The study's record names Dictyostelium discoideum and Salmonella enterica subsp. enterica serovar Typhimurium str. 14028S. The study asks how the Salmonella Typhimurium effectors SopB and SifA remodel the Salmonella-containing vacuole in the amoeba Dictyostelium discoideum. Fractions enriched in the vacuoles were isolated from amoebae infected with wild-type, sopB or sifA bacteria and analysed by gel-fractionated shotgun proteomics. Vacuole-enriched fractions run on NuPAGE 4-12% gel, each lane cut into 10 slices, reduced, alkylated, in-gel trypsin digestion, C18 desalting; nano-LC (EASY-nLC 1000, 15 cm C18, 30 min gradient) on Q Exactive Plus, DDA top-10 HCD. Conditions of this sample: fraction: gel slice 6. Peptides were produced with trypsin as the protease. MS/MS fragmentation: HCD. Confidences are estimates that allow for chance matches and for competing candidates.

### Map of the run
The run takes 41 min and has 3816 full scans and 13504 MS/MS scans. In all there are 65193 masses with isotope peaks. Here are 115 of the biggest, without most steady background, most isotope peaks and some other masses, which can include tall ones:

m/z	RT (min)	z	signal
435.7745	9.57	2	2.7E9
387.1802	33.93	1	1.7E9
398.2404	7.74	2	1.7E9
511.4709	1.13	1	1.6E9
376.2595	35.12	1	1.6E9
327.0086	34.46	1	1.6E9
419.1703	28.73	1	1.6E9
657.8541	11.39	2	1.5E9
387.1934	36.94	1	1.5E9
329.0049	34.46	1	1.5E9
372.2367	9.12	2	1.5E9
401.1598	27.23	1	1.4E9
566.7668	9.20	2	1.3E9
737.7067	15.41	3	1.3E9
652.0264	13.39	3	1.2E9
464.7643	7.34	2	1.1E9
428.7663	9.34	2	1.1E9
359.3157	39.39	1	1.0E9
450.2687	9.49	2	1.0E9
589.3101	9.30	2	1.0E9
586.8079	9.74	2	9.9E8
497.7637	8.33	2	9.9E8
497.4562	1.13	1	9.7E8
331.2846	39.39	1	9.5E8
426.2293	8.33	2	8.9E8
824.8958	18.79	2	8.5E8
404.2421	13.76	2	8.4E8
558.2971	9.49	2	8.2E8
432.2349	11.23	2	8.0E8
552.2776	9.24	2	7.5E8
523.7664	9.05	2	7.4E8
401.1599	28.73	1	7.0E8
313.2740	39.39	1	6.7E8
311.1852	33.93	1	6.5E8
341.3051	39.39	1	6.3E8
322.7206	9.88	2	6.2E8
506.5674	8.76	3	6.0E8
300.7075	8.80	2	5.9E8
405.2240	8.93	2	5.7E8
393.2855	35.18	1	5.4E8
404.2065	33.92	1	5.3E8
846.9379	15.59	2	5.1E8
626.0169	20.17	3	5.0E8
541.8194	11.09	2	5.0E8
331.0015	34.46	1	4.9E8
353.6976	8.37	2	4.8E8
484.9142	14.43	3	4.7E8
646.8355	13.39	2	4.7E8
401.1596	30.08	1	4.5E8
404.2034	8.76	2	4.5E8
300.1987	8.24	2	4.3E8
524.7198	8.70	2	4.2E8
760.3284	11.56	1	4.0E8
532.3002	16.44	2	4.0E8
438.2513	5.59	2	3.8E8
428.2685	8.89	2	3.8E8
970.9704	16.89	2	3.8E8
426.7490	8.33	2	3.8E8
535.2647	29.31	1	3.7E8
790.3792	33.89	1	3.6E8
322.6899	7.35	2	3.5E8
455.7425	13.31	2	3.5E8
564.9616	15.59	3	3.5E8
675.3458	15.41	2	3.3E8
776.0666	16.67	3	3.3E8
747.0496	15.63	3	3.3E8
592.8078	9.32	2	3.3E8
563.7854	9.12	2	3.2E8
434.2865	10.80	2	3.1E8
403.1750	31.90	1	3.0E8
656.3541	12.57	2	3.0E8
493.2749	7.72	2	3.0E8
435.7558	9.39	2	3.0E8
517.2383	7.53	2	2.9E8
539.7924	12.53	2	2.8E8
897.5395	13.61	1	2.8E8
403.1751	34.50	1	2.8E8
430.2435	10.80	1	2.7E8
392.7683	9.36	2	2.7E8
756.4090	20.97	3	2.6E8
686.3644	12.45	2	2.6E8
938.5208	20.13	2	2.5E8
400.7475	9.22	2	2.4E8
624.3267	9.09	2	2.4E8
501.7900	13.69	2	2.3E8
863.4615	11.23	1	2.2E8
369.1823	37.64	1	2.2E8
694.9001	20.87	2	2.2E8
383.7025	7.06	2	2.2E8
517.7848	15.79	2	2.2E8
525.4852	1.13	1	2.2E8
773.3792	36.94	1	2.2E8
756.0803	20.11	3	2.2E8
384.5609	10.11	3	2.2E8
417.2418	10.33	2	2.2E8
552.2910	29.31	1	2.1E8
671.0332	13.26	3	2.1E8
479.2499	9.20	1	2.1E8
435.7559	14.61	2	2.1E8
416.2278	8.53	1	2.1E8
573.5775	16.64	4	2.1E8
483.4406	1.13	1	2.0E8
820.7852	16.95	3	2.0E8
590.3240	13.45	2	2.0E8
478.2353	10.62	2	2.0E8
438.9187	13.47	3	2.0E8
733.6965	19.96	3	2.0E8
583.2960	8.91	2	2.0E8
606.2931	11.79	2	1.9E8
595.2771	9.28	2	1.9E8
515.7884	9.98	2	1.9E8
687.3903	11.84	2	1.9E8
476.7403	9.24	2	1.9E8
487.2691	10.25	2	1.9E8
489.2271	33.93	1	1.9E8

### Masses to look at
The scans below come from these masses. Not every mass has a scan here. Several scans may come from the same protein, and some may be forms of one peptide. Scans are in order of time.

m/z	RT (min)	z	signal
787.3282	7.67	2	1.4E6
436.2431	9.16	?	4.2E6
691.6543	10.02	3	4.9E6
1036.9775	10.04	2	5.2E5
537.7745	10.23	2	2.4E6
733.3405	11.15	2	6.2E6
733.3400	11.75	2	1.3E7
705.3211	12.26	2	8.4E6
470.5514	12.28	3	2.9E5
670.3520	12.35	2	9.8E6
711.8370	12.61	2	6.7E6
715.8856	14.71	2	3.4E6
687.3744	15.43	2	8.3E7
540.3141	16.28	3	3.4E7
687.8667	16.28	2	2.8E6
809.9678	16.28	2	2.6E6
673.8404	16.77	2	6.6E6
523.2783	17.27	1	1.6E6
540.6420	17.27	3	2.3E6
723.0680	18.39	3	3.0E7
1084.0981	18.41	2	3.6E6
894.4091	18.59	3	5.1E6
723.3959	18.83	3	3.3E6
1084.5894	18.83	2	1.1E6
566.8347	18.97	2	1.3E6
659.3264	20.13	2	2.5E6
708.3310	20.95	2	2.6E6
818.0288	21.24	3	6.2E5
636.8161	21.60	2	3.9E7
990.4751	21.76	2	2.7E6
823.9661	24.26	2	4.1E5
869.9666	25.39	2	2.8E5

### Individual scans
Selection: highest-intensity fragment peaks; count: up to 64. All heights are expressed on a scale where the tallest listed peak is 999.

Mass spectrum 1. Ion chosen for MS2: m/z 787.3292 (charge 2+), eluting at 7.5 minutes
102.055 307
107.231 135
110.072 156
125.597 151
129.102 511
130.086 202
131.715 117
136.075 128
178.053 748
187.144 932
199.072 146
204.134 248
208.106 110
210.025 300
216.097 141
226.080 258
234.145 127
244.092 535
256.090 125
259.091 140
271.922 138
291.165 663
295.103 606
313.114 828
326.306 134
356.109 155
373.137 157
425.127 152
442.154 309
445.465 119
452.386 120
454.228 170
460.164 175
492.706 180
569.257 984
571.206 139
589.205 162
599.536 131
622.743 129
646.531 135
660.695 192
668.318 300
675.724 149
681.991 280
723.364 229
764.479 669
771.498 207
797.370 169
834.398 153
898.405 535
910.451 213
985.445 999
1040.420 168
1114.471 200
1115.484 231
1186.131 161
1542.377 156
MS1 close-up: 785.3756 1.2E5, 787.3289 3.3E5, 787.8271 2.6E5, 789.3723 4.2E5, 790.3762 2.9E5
Labelled peaks: no assignments
Candidates: unknown

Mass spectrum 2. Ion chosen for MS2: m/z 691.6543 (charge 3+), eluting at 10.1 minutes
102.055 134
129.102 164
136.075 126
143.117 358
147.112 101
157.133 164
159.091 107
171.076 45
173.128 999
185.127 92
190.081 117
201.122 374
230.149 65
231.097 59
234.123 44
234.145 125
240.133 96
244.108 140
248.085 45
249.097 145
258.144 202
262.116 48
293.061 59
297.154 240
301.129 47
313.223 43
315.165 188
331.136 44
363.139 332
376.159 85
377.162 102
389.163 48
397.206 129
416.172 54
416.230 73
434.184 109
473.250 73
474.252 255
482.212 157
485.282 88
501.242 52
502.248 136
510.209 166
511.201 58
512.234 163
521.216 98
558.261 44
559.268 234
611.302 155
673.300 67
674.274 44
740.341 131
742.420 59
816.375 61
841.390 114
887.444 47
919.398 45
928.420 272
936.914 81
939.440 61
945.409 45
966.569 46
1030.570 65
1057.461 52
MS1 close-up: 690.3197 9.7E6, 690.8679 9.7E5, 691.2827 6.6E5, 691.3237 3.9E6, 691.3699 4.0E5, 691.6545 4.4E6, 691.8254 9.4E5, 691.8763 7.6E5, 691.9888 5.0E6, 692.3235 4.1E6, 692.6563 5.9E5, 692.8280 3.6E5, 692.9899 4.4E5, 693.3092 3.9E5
Labelled peaks:
  173.13 a2
  201.12 b2
  928.42 y8
  129.10 y1-H2O
  512.23 y4
  611.30 y5
  102.06 immonium E
  740.34 y6
  397.21 y3
  136.08 immonium Y
  234.15 y2
  841.39 y7
  147.11 y1
  936.91 y16 2+
  1057.46 y9
  887.44 b8
Candidates:
1. SLLDKESNEESTEVDYSK [very high, 99%]

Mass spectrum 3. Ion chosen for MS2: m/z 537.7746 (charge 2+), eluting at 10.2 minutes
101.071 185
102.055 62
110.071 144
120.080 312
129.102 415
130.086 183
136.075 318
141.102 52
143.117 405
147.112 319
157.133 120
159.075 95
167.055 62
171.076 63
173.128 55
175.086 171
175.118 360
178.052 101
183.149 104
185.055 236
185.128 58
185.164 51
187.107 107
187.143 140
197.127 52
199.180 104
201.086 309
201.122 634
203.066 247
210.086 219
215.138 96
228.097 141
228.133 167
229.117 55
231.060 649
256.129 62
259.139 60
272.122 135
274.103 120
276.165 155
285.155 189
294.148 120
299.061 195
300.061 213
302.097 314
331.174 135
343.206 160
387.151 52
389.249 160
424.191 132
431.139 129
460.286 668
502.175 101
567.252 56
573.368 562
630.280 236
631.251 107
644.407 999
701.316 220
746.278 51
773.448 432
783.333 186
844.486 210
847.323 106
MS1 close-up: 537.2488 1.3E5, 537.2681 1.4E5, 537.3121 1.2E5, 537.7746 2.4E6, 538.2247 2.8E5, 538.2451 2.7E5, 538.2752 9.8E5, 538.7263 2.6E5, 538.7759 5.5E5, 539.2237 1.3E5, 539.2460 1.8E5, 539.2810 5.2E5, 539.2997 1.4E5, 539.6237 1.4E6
Labelled peaks:
  644.41 y6
  460.29 y4
  231.06 b2
  573.37 y5
  773.45 y7
  175.12 y1
  302.10 b3
  203.07 a2
  844.49 y8
  389.25 y3
  276.17 y2
  272.12 int AEA
  431.14 b4
  274.10 a3
  502.18 b5
  102.06 immonium E
  259.14 y2-NH3
  387.15 int DAEA
Candidates:
1. DDAEAIAITR [very high, 99%]

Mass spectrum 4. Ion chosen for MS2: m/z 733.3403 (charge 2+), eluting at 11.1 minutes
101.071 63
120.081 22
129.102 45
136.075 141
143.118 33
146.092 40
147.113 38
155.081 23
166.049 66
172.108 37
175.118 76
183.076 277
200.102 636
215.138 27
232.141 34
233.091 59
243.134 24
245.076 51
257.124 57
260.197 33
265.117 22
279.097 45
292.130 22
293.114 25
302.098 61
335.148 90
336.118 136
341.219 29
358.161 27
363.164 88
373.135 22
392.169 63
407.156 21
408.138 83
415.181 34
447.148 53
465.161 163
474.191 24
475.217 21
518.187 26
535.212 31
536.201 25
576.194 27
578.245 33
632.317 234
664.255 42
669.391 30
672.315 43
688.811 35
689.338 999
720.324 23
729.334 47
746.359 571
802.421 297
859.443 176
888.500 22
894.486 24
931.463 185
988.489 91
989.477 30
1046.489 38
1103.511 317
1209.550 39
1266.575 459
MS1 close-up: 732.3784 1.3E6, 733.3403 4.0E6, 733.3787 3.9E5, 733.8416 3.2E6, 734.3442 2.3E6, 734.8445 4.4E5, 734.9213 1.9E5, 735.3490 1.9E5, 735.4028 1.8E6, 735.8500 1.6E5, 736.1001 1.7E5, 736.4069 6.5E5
Labelled peaks:
  689.34 y6
  200.10 b2
  1266.58 y10
  1103.51 y9
  802.42 y7
  183.08 b2-NH3
  632.32 y5
  931.46 y8
  465.16 int YD(cam)E
  136.08 immonium Y
  336.12 int YD(cam)
  335.15 y2
  363.16 b3
  175.12 y1
  101.07 immonium Q
  302.10 int D(cam)E
  447.15 int YD(cam)E-H2O
  672.32 y6-NH3
  664.26 b5
  172.11 a2
  688.81 y11-H2O 2+
  415.18 int D(cam)EI
  578.25 int YD(cam)EI
  535.21 b4
  215.14 int EI-CO
  518.19 b4-NH3
  243.13 int EI
  155.08 int GP
  292.13 int QY
Candidates:
1. AQYD(cam)EIGPSIC(cam)R [moderate, 75%]

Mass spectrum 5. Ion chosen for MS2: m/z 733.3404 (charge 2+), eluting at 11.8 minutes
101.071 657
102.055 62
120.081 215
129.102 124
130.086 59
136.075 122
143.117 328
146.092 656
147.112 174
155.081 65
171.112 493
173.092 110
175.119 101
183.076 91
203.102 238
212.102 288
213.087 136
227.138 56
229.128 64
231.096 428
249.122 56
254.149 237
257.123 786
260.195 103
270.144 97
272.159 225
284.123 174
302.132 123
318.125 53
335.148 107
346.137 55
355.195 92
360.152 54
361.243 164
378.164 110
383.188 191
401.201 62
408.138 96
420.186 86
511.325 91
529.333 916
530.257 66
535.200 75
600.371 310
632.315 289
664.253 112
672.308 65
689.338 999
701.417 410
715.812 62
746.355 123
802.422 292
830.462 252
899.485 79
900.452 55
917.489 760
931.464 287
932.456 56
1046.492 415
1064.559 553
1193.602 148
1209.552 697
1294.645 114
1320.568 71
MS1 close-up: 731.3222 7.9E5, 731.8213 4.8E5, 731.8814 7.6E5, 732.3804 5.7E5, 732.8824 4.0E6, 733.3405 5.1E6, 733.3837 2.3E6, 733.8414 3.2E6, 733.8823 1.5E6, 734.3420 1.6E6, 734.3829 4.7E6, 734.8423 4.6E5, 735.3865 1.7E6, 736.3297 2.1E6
Labelled peaks:
  689.34 y6
  257.12 b2
  1209.55 y10
  101.07 a1
  1046.49 y9
  802.42 y7
  632.32 y5
  931.46 y8
  136.08 immonium Y
  664.25 b5
  335.15 y2
  175.12 y1
  408.14 int YDE
  355.20 int IGPS
  420.19 b3
  672.31 y6-NH3
  229.13 a2
  102.06 immonium E
  318.13 y2-NH3
Candidates:
1. (cam)-AQYDEIGPSIC(cam)R [moderate, 70%]

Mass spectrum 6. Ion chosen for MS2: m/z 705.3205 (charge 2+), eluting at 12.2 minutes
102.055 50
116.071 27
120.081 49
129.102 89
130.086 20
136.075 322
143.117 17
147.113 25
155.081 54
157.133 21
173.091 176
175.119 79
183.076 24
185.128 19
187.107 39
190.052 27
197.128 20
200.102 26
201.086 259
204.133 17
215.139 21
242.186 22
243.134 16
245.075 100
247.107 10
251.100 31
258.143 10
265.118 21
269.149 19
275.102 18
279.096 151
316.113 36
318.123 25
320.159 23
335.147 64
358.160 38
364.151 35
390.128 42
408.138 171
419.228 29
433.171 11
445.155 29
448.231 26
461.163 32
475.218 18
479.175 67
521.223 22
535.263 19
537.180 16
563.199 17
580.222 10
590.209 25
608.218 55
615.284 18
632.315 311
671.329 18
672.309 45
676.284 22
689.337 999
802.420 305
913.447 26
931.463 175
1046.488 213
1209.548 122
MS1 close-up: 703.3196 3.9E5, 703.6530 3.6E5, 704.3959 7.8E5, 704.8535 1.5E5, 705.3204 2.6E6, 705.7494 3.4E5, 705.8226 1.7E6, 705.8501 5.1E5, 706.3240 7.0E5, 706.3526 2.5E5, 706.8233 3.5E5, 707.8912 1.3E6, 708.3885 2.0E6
Labelled peaks:
  689.34 y6
  136.08 immonium Y
  632.32 y5
  802.42 y7
  201.09 b2
  1046.49 y9
  173.09 a2
  931.46 y8
  408.14 int Q(deam)YD
  279.10 int YD
  1209.55 y10
  245.08 int DE
  175.12 y1
  479.18 b4
  335.15 y2
  608.22 b5
  155.08 int GP
  102.06 immonium E
  672.31 y6-NH3
  358.16 int DEI
  364.15 b3
  461.16 b4-H2O
  251.10 int YD-CO
  448.23 y3
  913.45 y8-H2O
  590.21 b5-H2O
  318.12 y2-NH3
  183.08 b2-H2O
  521.22 int YDEI
  215.14 int EI-CO
  535.26 y4
  615.28 y5-NH3
  671.33 y6-H2O
  537.18 int Q(deam)YDE
  243.13 int EI
  580.22 a5
Candidates:
1. AQ(deam)YDEIGPSIC(cam)R [very high, 98%]

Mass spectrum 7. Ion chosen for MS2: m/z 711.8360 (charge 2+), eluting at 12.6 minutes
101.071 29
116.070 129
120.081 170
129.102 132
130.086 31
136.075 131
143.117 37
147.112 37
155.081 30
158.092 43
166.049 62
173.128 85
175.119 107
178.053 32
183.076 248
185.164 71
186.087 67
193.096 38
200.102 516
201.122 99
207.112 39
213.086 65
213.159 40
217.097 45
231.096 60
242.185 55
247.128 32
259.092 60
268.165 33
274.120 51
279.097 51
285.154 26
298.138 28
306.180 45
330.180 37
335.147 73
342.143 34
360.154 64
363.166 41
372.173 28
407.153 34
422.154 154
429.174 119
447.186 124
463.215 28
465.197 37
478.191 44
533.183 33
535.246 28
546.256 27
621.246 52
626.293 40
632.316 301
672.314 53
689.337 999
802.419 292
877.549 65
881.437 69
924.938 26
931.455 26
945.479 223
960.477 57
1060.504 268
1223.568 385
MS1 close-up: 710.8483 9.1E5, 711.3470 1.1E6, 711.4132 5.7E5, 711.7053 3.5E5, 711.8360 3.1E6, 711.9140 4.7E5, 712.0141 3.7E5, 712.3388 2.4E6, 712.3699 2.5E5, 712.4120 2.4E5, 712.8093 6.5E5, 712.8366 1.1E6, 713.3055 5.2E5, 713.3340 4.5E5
Compared with scan 6, this peptide measures about 13.03 Da heavier. Recurring here: scan 6's y1, y2, y5, y6 and y7. Shifted by that mass: that scan's b5 to 621.25.
Labelled peaks:
  689.34 y6
  200.10 b2
  1223.57 y10
  632.32 y5
  802.42 y7
  1060.50 y9
  183.08 b2-NH3
  945.48 y8
  422.15 int YDE(me)
  136.08 immonium Y
  175.12 y1
  201.12 int SI
  173.13 int SI-CO
  335.15 y2
  259.09 int DE(me)
  231.10 int DE(me)-CO
  672.31 y6-NH3
  621.25 b5
  279.10 int YD
  274.12 int IC(cam)
  478.19 b4
  158.09 y1-NH3
  363.17 b3
  407.15 int QYD
  268.17 int IGP
  155.08 int GP
  101.07 immonium Q
  372.17 int DE(me)I
Candidates:
1. AQYDE(me)IGPSIC(cam)R [high, 90%]

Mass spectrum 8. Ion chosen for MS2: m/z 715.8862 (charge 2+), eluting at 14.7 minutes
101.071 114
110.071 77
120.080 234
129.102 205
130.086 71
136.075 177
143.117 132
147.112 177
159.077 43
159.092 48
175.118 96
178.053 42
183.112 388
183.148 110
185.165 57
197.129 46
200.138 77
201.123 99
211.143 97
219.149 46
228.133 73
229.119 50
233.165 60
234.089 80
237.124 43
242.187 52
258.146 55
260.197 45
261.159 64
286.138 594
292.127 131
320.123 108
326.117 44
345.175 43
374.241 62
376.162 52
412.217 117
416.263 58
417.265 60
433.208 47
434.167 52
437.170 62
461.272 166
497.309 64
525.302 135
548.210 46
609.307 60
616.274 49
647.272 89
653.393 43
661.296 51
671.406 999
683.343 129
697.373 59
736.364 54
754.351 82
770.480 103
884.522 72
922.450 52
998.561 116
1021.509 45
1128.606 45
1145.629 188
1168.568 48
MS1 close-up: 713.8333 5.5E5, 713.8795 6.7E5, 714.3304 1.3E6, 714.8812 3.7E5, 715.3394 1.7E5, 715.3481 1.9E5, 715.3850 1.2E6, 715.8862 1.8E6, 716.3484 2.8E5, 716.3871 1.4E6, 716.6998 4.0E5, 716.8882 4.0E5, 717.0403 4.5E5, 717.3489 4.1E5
Labelled peaks:
  671.41 y6
  286.14 b2
  183.11 int IS-H2O
  120.08 immonium F
  129.10 y1-H2O
  1145.63 y10
  147.11 y1
  461.27 y4
  525.30 int PISNI
  143.12 a1
  412.22 int PISN
  998.56 y9
  183.15 int PI-CO
  770.48 y7
  201.12 int IS
  211.14 int PI
  200.14 int NI-CO
  228.13 int NI
  884.52 y8
  130.09 y1-NH3
  374.24 y3
  258.15 a2
  376.16 int FNN
  242.19 y2-H2O
  661.30 b5
  433.21 b3
  197.13 int VP
  260.20 y2
  1128.61 y10-NH3
  653.39 y6-H2O
Candidates:
1. (cam)-IDFNNVPISNIK [low, 55%]
2. ID(cam)FNNVPISNIK [very low, 20%]
Same sequence; the site is what is uncertain.

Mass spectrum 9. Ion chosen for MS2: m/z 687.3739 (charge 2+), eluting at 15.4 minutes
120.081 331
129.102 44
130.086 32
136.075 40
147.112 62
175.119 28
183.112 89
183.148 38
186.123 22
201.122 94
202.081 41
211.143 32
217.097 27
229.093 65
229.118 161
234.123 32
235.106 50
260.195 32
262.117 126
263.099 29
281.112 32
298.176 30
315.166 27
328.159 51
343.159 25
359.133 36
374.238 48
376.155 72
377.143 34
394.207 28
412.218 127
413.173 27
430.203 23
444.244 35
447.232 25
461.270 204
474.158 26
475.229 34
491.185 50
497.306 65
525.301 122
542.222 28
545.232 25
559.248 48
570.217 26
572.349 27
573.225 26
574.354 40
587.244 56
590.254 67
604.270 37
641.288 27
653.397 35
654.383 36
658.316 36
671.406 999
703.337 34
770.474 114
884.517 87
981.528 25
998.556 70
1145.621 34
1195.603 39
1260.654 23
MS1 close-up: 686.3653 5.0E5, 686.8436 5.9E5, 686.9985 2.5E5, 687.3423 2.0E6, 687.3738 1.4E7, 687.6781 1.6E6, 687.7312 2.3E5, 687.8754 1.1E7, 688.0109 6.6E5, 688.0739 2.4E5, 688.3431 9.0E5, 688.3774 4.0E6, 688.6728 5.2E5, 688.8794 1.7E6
Labelled peaks:
  671.41 y6
  120.08 immonium F
  461.27 y4
  229.12 b2
  412.22 int PISN
  262.12 int FN
  525.30 int PISNI
  770.47 y7
  201.12 a2
  884.52 y8
  998.56 y9
  229.09 int NN
  147.11 y1
  587.24 b5-NH3
  328.16 int NNV
  235.11 int DF-CO
  491.19 int DFNN
  374.24 y3
  129.10 y1-H2O
  202.08 int SN
  574.35 y5
  183.15 int PI-CO
  604.27 b5
  654.38 y6-NH3
  653.40 y6-H2O
  444.24 y4-NH3
  475.23 int FNNV
  377.14 int DFN
  703.34 b6
  1145.62 y10
  234.12 int FN-CO
  130.09 y1-NH3
  211.14 int PI
  260.20 y2
  298.18 int PIS
  263.10 int DF
  315.17 int ISN
  981.53 y9-NH3
  1260.65 y11
Candidates:
1. IDFNNVPISNIK [very high, 99%]

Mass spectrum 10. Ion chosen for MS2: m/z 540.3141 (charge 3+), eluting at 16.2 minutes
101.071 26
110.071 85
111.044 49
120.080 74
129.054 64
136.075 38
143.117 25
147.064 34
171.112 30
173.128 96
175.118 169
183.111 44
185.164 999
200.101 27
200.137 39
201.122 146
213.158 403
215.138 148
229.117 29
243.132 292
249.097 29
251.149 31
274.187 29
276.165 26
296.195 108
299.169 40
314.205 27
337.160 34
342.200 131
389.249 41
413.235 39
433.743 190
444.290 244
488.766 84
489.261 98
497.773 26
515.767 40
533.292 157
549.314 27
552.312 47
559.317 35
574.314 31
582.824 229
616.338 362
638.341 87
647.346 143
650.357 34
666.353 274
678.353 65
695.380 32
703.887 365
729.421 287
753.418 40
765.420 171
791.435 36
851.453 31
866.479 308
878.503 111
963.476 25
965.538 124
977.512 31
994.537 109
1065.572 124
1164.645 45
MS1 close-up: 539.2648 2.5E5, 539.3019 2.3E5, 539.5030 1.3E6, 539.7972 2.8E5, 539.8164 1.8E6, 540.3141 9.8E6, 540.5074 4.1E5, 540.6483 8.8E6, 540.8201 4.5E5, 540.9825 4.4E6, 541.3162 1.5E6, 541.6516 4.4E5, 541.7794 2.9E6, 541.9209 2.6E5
Labelled peaks:
  185.16 a2
  213.16 b2
  703.89 y13 2+
  616.34 y6
  866.48 y8
  243.13 int LE
  729.42 y7
  444.29 y4
  582.82 y11 2+
  433.74 y8 2+
  175.12 y1
  533.29 y10 2+
  215.14 int LE-CO
  201.12 int EV-CO
  647.35 y12 2+
  342.20 int VLE
  1065.57 y10
  994.54 y9
  489.26 y9-NH3 2+
  638.34 y12-H2O 2+
  110.07 immonium H
  488.77 y9-H2O 2+
  1164.65 y11
  299.17 int VAQ
  753.42 y14 2+
  413.24 int LEVA
  559.32 y5
  337.16 int AQH
  695.38 y13-NH3 2+
  251.15 int HL
  574.31 y11-NH3 2+
  977.51 y9-NH3
  171.11 int VA
  274.19 y2
  229.12 int EV
  200.10 int AQ
  497.77 y9 2+
  101.07 immonium Q
  143.12 int VA-CO
Candidates:
1. LVLEVAQHLGDGIVR [very high, 99%]

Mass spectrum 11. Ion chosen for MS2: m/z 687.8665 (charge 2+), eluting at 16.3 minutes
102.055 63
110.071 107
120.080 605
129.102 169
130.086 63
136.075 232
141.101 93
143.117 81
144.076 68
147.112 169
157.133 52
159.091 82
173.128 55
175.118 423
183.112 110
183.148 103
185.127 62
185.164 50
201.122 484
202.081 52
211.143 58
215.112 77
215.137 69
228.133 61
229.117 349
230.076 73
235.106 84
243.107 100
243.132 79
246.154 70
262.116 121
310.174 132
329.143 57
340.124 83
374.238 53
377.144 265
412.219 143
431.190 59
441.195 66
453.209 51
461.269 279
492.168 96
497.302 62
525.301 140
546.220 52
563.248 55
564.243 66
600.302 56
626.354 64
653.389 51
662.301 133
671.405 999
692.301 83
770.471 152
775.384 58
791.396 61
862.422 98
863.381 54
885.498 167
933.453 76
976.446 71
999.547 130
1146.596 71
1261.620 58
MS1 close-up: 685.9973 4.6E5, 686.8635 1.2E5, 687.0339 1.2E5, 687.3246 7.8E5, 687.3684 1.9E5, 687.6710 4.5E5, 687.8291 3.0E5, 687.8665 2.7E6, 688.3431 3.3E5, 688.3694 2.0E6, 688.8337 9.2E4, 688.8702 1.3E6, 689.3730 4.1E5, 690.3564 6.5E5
Compared with scan 9, the neutral mass is about 0.99 Da heavier. Shared peaks include scan 9's b2, y1, y3, y4, y6 and y7. Moved by the same mass: scan 9's y8 to 885.50, y9 to 999.55.
Labelled peaks:
  671.41 y6
  120.08 immonium F
  201.12 a2
  229.12 b2
  461.27 y4
  377.14 int DFN
  129.10 y1-H2O
  147.11 y1
  885.50 y8
  770.47 y7
  412.22 int PISN
  525.30 int PISNI
  999.55 y9
  262.12 int FN
  183.15 int PI-CO
  492.17 int DFNN(deam)
  230.08 int NN(deam)
  130.09 y1-NH3
  228.13 int NI
  211.14 int PI
  329.14 int NN(deam)V
  374.24 y3
  202.08 int SN
  653.39 y6-H2O
Candidates:
1. IDFNN(deam)VPISNIK [very high, 98%]

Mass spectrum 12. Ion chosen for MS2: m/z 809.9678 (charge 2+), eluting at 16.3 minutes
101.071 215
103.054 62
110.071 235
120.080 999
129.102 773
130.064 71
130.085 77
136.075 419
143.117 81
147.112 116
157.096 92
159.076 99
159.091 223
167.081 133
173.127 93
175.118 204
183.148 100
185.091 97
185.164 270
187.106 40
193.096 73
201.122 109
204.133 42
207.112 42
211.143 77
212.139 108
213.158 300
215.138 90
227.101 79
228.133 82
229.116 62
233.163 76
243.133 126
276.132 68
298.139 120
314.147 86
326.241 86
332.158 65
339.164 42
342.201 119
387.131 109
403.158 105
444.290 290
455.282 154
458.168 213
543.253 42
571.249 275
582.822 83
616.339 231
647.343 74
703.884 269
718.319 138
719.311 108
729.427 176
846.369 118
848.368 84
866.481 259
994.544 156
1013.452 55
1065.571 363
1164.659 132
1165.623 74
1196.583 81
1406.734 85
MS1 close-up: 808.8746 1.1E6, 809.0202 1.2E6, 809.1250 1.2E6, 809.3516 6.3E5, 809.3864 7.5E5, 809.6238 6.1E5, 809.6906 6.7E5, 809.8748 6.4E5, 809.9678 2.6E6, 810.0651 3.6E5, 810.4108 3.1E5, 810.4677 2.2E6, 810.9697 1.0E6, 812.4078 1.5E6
Same neutral mass as scan 10, at another charge and at about the same time. Shared peaks include scan 10's y7, y8, y9, y10, y11, y11 2+, y12 2+ and y13 2+.
Labelled peaks:
  1065.57 y10
  213.16 b2
  444.29 y4
  185.16 a2
  703.88 y13 2+
  866.48 y8
  110.07 immonium H
  616.34 y6
  101.07 immonium Q
  175.12 y1
  729.43 y7
  994.54 y9
  455.28 b4
  1164.66 y11
  342.20 int VLE
  326.24 b3
  582.82 y11 2+
  647.34 y12 2+
Candidates:
1. LVLEVAQHLGDGIVR [very high, 99%]

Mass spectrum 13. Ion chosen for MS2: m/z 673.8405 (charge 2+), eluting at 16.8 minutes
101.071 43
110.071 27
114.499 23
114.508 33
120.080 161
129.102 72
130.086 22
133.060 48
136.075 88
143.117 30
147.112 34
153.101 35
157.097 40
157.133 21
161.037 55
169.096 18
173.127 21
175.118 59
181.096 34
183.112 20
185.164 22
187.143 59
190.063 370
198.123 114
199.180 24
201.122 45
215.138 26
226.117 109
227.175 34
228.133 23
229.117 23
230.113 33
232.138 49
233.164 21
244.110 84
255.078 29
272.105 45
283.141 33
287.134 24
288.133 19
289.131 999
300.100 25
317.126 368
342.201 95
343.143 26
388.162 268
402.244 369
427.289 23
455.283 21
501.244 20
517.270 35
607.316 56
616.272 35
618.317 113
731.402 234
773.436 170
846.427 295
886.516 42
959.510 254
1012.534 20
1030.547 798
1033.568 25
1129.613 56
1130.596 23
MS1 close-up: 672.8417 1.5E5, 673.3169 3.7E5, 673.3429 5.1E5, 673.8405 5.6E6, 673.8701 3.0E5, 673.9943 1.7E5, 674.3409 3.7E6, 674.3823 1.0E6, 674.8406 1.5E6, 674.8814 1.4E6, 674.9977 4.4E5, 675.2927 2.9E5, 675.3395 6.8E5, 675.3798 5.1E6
Labelled peaks:
  289.13 a2
  1030.55 y10
  190.06 a1
  402.24 y4
  317.13 b2
  846.43 y8
  388.16 b3
  959.51 y9
  731.40 y7
  618.32 y6
  342.20 int LDI
  175.12 y1
  187.14 int IT-CO
  1129.61 y11
  232.14 y2
  201.12 int LD-CO
  517.27 y5
  616.27 b5
  215.14 int IT
  228.13 int GLG
  229.12 int LD
  1012.53 y10-H2O
  501.24 b4
Candidates:
1. (cam)-C(cam)VALDITDGLGR [moderate, 70%]

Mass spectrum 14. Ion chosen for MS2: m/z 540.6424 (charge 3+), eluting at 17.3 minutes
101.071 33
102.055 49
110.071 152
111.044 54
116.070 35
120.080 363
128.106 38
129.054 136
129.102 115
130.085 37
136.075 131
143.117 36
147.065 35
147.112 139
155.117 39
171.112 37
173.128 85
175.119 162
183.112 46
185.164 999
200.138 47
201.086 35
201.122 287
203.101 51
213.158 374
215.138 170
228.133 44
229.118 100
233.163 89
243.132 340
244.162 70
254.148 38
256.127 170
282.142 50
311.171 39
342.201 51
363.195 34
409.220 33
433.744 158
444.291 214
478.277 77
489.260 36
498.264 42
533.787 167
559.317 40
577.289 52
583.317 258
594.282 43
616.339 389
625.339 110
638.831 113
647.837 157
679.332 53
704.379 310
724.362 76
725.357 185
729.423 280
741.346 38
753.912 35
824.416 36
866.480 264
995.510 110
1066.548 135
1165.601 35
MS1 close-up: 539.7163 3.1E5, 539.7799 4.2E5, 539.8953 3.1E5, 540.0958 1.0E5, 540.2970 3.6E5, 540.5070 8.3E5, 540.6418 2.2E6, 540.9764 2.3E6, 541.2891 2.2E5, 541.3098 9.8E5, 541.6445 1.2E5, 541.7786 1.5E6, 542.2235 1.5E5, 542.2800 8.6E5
Compared with scan 12, this peptide measures about 0.98 Da heavier. The peaks in common include that scan's b2, y1, y4, y6, y7 and y8. Moved by the same mass, divided by the ion's charge: that scan's y11 2+ to 583.32, y12 2+ to 647.84, y13 2+ to 704.38.
Labelled peaks:
  185.16 a2
  616.34 y6
  213.16 b2
  243.13 int LE
  704.38 y13 2+
  201.12 int EV-CO
  729.42 y7
  866.48 y8
  583.32 y11 2+
  444.29 y4
  215.14 int LE-CO
  533.79 y10 2+
  175.12 y1
  433.74 y8 2+
  647.84 y12 2+
  110.07 immonium H
  638.83 y12-H2O 2+
  229.12 int EV
  342.20 int VLE
  102.06 immonium E
  498.26 y9 2+
  559.32 y5
  171.11 int VA
  143.12 int VA-CO
  489.26 y9-H2O 2+
  201.09 int AQ(deam)
  753.91 y14 2+
Candidates:
1. LVLEVAQ(deam)HLGDGIVR [very high, 99%]

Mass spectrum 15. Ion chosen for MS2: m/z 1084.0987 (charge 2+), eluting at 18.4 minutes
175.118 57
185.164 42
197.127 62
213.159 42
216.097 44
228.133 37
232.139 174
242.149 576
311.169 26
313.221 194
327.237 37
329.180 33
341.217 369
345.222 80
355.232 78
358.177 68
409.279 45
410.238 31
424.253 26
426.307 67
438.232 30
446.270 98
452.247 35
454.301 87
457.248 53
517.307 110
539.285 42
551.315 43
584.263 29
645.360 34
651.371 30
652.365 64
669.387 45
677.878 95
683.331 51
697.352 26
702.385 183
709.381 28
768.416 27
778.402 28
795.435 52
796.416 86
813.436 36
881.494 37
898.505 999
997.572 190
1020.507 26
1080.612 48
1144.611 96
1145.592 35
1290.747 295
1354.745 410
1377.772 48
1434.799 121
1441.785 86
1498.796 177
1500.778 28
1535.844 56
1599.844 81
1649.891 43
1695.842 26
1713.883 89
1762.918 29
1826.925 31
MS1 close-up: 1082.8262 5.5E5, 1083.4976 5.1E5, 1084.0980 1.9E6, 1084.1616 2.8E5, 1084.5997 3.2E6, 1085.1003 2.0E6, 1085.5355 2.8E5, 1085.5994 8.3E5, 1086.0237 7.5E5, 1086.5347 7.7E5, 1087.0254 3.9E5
Labelled peaks:
  898.51 y9
  242.15 b3
  1354.75 y13
  341.22 b4
  1290.75 y13-CH4SO
  313.22 a4
  997.57 y10
  702.39 y7
  1498.80 y15
  232.14 y2
  1434.80 y15-CH4SO
  517.31 y5
  446.27 y4
  1144.61 y11
  677.88 y13 2+
  1713.88 y17
  454.30 b5
  796.42 b9-NH3
  1441.79 y14
  1599.84 y16
  345.22 y3
  358.18 int PLM(ox)
  426.31 a5
  652.37 b7-NH3
  197.13 int VP
  175.12 y1
  1535.84 y16-CH4SO
  457.25 int PLM(ox)V
  795.44 b9-H2O
  1377.77 y14-CH4SO
  1080.61 y11-CH4SO
  669.39 b7
  216.10 int NT
  1649.89 y17-CH4SO
  551.32 b6-NH3
  185.16 int LV-CO
  213.16 int LV
  228.13 int LN
  813.44 b9
  645.36 y6
  329.18 int LNT
  709.38 b8-NH3
  311.17 int LNT-H2O
Candidates:
1. GALVLNTGSPLM(ox)VPVGQATLGR [very high, 99%]

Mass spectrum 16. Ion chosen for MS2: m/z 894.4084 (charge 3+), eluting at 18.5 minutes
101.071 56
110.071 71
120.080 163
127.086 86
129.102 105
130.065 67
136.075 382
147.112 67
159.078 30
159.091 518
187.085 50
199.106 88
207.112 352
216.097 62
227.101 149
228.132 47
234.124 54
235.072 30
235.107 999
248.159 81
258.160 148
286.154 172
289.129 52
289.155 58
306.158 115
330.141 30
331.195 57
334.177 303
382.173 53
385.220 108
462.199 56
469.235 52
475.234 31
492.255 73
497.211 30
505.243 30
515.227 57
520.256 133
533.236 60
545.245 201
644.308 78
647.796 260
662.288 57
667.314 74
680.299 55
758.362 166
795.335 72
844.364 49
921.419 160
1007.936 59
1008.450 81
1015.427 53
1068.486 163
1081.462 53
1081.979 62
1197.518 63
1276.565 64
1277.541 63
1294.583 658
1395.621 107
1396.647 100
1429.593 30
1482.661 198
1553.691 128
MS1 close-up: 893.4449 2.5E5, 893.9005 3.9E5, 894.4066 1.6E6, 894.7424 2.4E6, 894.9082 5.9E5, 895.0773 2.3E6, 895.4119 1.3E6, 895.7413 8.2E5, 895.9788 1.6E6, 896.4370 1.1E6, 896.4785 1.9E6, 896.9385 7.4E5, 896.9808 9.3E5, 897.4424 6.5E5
Labelled peaks:
  235.11 b2
  1294.58 y10
  159.09 immonium W
  136.08 immonium Y
  207.11 a2
  334.18 b3
  647.80 y10 2+
  545.25 y4
  1482.66 y12
  286.15 int VW
  758.36 y6
  120.08 immonium F
  1068.49 y8
  921.42 y7
  227.10 int PE
  258.16 int VW-CO
  520.26 b4
  1553.69 y13
  385.22 y3
  1395.62 y11
  129.10 y1-H2O
  199.11 int TP
  248.16 y2
  644.31 y5
  667.31 b5
  492.26 a4
  110.07 immonium H
  147.11 y1
  1276.57 y10-H2O
  1197.52 y9
  1277.54 y10-NH3
  1007.94 y18 2+
  1015.43 b9
  1081.46 y19 2+
  235.07 int SM(ox)
Candidates:
1. YAVWFGGSM(ox)LASTPEFYNVC(cam)HTK [very high, 99%]

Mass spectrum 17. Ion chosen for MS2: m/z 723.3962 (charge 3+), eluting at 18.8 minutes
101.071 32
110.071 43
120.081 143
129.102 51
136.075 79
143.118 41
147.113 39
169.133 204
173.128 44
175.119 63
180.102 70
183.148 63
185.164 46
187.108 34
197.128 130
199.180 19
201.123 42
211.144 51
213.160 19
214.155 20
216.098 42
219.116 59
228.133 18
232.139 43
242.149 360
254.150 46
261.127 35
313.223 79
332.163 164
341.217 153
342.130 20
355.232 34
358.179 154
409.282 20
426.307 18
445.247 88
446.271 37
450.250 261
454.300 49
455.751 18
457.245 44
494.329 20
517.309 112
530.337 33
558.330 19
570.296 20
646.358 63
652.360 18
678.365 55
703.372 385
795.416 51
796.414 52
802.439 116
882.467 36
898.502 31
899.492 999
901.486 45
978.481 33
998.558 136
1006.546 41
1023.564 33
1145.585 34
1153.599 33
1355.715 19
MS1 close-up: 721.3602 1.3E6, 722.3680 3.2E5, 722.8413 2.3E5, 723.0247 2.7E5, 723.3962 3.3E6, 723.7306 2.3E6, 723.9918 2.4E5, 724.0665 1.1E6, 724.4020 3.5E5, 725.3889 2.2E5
Relative to scan 15, the neutral mass is about 0.98 Da heavier. Shared peaks include scan 15's b3, b4, b5, y1, y2, y4 and y5. Shifted by that mass, divided by the ion's charge: that scan's y7 to 703.37, y9 to 899.49, y10 to 998.56, y11 to 1145.59, y13 2+ to 678.37.
Labelled peaks:
  899.49 y9
  703.37 y7
  242.15 b3
  450.25 y9 2+
  169.13 int VP-CO
  358.18 int PLM(ox)
  341.22 b4
  998.56 y10
  197.13 int VP
  802.44 y8
  517.31 y5
  313.22 a4
  175.12 y1
  183.15 int PL-CO
  678.37 y13 2+
  796.41 b9-NH3
  211.14 int PL
  454.30 b5
  254.15 int PVG
  185.16 int LV-CO
  457.25 int PLM(ox)V
  232.14 y2
  216.10 int NT
  1006.55 b11-NH3
  446.27 y4
  882.47 y9-NH3
  261.13 int LM(ox)
  1145.59 y11
  1153.60 b12-NH3
  101.07 a2
  214.16 a3
  213.16 int LV
  652.36 b7-NH3
  228.13 int LN
  426.31 a5
Candidates:
1. GALVLNTGSPLM(ox)VPVGQ(deam)ATLGR [very high, 99%]

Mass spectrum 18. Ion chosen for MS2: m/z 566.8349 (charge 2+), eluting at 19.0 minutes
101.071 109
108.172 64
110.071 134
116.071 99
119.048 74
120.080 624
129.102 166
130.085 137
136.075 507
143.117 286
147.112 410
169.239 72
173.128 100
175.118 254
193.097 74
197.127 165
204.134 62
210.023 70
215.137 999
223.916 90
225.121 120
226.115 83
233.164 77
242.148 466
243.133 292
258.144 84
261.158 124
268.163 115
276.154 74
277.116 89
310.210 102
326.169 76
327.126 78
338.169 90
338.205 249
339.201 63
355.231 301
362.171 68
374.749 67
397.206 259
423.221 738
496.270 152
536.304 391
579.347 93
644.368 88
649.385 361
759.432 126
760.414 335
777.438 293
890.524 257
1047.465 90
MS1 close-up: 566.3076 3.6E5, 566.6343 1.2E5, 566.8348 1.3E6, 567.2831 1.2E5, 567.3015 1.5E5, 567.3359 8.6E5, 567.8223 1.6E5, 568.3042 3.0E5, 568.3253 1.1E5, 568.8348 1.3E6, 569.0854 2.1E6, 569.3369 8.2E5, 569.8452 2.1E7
Labelled peaks:
  215.14 a2
  423.22 y3
  120.08 immonium F
  242.15 int IQ
  147.11 y1
  536.30 y4
  649.39 y5
  760.41 y6-NH3
  355.23 int LIQ
  777.44 y6
  243.13 b2
  890.52 y7
  338.21 b3-H2O
  129.10 y1-H2O
  130.09 y1-NH3
  759.43 y6-H2O
  261.16 int IF
  225.12 b2-H2O
  101.07 immonium Q
  579.35 b5-H2O
  277.12 int FE
  258.14 y2-H2O
  233.16 int IF-CO
  276.15 y2
Candidates:
1. ELIQLIFEK [low, 50%]
2. ELIQLLFEK [low, 50%]
The I/L forms fit the peaks equally well.

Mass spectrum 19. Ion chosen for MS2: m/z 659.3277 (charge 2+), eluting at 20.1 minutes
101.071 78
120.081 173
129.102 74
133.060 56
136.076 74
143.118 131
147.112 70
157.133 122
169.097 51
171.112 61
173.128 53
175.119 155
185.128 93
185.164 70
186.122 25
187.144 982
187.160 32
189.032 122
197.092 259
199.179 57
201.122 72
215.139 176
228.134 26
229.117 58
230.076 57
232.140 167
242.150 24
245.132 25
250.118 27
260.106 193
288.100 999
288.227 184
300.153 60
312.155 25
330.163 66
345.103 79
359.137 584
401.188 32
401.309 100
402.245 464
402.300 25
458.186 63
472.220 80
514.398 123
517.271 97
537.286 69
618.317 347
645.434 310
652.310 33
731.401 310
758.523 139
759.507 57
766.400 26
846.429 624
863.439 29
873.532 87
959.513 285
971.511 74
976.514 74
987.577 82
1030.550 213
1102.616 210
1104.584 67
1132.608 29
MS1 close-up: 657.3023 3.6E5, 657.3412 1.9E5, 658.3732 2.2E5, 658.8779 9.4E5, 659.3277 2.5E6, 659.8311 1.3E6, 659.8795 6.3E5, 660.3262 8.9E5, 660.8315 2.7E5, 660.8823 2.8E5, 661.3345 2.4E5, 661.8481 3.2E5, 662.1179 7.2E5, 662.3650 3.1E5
Labelled peaks:
  288.10 b2
  187.14 int IT-CO
  846.43 y8
  359.14 b3
  402.25 y4
  618.32 y6
  731.40 y7
  959.51 y9
  1030.55 y10
  260.11 a2
  215.14 int IT
  232.14 y2
  175.12 y1
  143.12 int VA-CO
  157.13 int AL-CO
  189.03 b1
  517.27 y5
  185.13 int AL
  472.22 b4
  201.12 int LD-CO
  330.16 int DIT
  171.11 int VA
  300.15 int ALD
  229.12 int LD
  228.13 int GLG
  312.16 int DIT-H2O
Candidates:
1. (fo)-C(cam)VALDITDGLGR [high, 90%]

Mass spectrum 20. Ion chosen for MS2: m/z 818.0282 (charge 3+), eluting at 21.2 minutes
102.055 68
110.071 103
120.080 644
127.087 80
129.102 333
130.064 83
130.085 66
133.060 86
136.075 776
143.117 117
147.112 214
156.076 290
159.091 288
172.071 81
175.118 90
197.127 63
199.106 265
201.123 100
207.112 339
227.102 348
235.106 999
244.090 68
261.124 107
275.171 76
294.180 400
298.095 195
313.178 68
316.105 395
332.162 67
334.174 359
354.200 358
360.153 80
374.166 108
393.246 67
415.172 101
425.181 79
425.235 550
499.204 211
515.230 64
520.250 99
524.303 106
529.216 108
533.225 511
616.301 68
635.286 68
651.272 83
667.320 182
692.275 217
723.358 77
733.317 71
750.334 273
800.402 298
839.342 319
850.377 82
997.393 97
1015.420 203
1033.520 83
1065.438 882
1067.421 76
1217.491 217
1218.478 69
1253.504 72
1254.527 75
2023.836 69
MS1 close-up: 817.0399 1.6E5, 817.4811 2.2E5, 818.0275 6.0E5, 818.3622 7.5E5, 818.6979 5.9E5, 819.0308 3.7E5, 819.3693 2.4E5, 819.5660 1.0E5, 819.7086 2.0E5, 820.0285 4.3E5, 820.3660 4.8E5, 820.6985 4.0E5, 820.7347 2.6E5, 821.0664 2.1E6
Against scan 16, this peptide measures about 229.14 Da lighter. Recurring here: scan 16's b2, b3, b4, b5 and b9. Moved by the same mass: scan 16's y3 to 156.08 (y1 here), y4 to 316.11 (y2 here), y5 to 415.17 (y3 here), y6 to 529.22 (y4 here), y7 to 692.28 (y5 here).
Labelled peaks:
  235.11 b2
  1065.44 y8
  136.08 immonium Y
  120.08 immonium F
  533.23 y8 2+
  316.11 y2
  334.17 b3
  227.10 int PE
  207.11 a2
  839.34 y6
  156.08 y1
  159.09 immonium W
  750.33 int PEFYNV
  199.11 int TP
  692.28 y5
  1015.42 b9
  298.10 y2-H2O
  667.32 b5
  374.17 int PEF
  529.22 y4
  261.12 int M(ox)L
  110.07 immonium H
  415.17 y3
  520.25 b4
  651.27 int PEFYN
  850.38 b8-H2O
  425.18 int FYN
  1253.50 y10
  102.06 immonium E
  332.16 int M(ox)LA
Candidates:
1. YAVWFGGSM(ox)LASTPEFYNVC(cam)H [very high, 99%]

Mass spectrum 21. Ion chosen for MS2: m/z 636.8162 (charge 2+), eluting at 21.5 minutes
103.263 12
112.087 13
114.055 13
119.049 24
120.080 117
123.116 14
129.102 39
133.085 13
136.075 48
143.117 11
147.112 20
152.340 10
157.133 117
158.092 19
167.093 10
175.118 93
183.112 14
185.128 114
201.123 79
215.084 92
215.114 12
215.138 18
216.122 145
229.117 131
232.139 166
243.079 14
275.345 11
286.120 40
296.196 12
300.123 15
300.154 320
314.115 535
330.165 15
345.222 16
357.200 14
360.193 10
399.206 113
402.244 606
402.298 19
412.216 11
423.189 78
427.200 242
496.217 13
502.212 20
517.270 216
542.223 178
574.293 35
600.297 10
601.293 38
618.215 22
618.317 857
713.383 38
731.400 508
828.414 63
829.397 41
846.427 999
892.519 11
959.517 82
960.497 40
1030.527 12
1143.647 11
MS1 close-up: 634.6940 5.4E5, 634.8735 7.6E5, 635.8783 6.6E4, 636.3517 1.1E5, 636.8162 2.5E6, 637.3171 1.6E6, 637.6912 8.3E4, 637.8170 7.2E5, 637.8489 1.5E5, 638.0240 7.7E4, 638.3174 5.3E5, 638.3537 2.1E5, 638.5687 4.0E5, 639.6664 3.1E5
Against scan 19, the neutral mass is about 45.02 Da lighter. Recurring here: scan 19's y1, y2, y4, y5, y6, y7, y8 and y9. Moved by the same mass: scan 19's b2 to 243.08, b3 to 314.12, b4 to 427.20.
Labelled peaks:
  846.43 y8
  618.32 y6
  402.24 y4
  314.12 b3
  731.40 y7
  300.15 int ALD
  427.20 b4
  517.27 y5
  542.22 b5
  232.14 y2
  229.12 int LD
  157.13 int AL-CO
  185.13 int AL
  399.21 a4
  175.12 y1
  215.08 a2
  959.52 y9
  201.12 int LD-CO
  828.41 y8-H2O
  829.40 y8-NH3
  286.12 a3
  601.29 y6-NH3
  158.09 y1-NH3
  215.14 int IT
  345.22 y3
  330.17 int DIT
  243.08 b2
  357.20 y7-H2O 2+
  112.09 immonium R-NH3
  215.11 y2-NH3
Candidates:
1. C(pyrocam)VALDITDGLGR [moderate, 75%]

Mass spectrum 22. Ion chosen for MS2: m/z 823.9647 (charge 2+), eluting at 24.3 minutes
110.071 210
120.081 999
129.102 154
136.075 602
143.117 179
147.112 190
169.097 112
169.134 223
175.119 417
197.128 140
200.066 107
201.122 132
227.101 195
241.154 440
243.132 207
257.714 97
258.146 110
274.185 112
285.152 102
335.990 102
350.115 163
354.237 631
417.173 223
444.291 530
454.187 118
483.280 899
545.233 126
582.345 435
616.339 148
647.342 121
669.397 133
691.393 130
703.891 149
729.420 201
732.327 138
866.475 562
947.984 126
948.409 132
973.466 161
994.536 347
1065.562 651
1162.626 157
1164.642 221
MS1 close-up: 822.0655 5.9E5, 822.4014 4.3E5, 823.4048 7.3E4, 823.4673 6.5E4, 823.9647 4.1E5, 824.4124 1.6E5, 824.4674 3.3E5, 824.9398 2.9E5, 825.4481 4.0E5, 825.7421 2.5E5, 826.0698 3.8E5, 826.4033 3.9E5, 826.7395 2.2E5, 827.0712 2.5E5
Relative to scan 12, this peptide measures about 27.99 Da heavier. Recurring here: that scan's y6, y7, y8, y9, y10, y11, y12 2+ and y13 2+. Moved by the same mass: that scan's b2 to 241.15, b3 to 354.24, b4 to 483.28.
Labelled peaks:
  483.28 b4
  1065.56 y10
  354.24 b3
  866.48 y8
  444.29 y4
  241.15 b2
  582.35 b5
  175.12 y1
  994.54 y9
  1164.64 y11
  110.07 immonium H
  243.13 int LE
  729.42 y7
  703.89 y13 2+
  616.34 y6
  647.34 y12 2+
  274.19 y2
Candidates:
1. (fo)-LVLEVAQHLGDGIVR [high, 90%]

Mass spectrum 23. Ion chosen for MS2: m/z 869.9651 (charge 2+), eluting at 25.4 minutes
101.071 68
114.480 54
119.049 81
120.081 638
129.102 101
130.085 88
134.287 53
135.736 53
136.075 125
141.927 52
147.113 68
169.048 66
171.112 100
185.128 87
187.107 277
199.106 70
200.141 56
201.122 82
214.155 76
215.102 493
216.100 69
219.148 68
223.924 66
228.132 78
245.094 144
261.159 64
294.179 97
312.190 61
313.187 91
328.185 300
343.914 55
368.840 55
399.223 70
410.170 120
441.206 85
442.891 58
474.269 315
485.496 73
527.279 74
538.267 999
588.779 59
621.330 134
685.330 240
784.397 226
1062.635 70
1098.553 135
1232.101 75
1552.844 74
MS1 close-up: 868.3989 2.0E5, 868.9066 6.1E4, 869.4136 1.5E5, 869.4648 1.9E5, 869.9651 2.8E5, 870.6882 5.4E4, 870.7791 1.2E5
Labelled peaks:
  538.27 y4
  120.08 immonium F
  215.10 b2
  474.27 y4-CH4SO
  328.19 b3
  187.11 a2
  685.33 y5
  784.40 y6
  245.09 int PM(ox)
  1098.55 y9
  129.10 y1-H2O
  294.18 y2
  313.19 int LAQ
  130.09 y1-NH3
  185.13 int LA
  441.21 y3
  527.28 b5
  399.22 b4
  101.07 immonium Q
  147.11 y1
Candidates:
1. DVLAQITNVVFPM(ox)FK via the M+1 peak [very high, 99%]

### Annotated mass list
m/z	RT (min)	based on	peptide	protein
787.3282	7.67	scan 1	unassigned	-
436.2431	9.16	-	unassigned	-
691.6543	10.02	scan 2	SLLDKESNEESTEVDYSK	atp5f1b
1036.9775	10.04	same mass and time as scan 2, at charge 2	SLLDKESNEESTEVDYSK	atp5f1b
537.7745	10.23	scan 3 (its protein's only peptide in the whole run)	DDAEAIAITR	mccb (rests on one peptide)
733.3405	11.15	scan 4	AQYD(cam)EIGPSIC(cam)R (uncertain)	arpC, if the peptide is right
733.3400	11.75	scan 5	(cam)-AQYDEIGPSIC(cam)R (uncertain)	arpC, if the peptide is right
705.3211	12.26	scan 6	AQ(deam)YDEIGPSIC(cam)R	arpC
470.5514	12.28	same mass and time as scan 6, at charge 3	AQ(deam)YDEIGPSIC(cam)R	arpC
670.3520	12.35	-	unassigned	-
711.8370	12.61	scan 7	AQYDE(me)IGPSIC(cam)R	arpC
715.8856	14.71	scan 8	(cam)-IDFNNVPISNIK (uncertain)	atp5f1b, if the peptide is right
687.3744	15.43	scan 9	IDFNNVPISNIK	atp5f1b
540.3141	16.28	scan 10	LVLEVAQHLGDGIVR	atp5f1b
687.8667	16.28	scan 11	IDFNN(deam)VPISNIK	atp5f1b
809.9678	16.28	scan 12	LVLEVAQHLGDGIVR	atp5f1b
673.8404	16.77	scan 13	(cam)-C(cam)VALDITDGLGR (uncertain)	atp5f1b, if the peptide is right
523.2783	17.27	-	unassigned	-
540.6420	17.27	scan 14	LVLEVAQ(deam)HLGDGIVR	atp5f1b
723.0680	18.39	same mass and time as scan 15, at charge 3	GALVLNTGSPLM(ox)VPVGQATLGR	atp5f1b
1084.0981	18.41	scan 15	GALVLNTGSPLM(ox)VPVGQATLGR	atp5f1b
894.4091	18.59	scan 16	YAVWFGGSM(ox)LASTPEFYNVC(cam)HTK	arpC
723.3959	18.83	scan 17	GALVLNTGSPLM(ox)VPVGQ(deam)ATLGR	atp5f1b
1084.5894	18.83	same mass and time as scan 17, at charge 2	GALVLNTGSPLM(ox)VPVGQ(deam)ATLGR	atp5f1b
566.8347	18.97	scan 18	ELIQLIFEK (I or L uncertain)	J domain-containing protein (Q54G34)
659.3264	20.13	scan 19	(fo)-C(cam)VALDITDGLGR	atp5f1b
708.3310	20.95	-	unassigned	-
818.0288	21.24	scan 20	YAVWFGGSM(ox)LASTPEFYNVC(cam)H	arpC
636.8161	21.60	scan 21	C(pyrocam)VALDITDGLGR (uncertain)	atp5f1b, if the peptide is right
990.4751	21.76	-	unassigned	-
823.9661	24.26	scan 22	(fo)-LVLEVAQHLGDGIVR	atp5f1b
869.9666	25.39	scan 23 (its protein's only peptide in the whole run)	DVLAQITNVVFPM(ox)FK via the M+1 peak	udkD (rests on one peptide)

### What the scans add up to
- Scans 2, 9, 10, 11, 12, 14, 15, 17, 19 and 22: 5 peptides of ATP synthase F(1) complex catalytic subunit beta, mitochondrial (atp5f1b, Q55CS9). These scans cover residues 58-75 and 133-193 of its 651 residues. Scans 8, 13 and 21 may belong here too.
- Scans 6, 7, 16 and 20: 3 peptides of Actin-related protein 3 (arpC, P42528). These scans cover residues 375-409 of its 418 residues. Scans 4 and 5 may belong here too.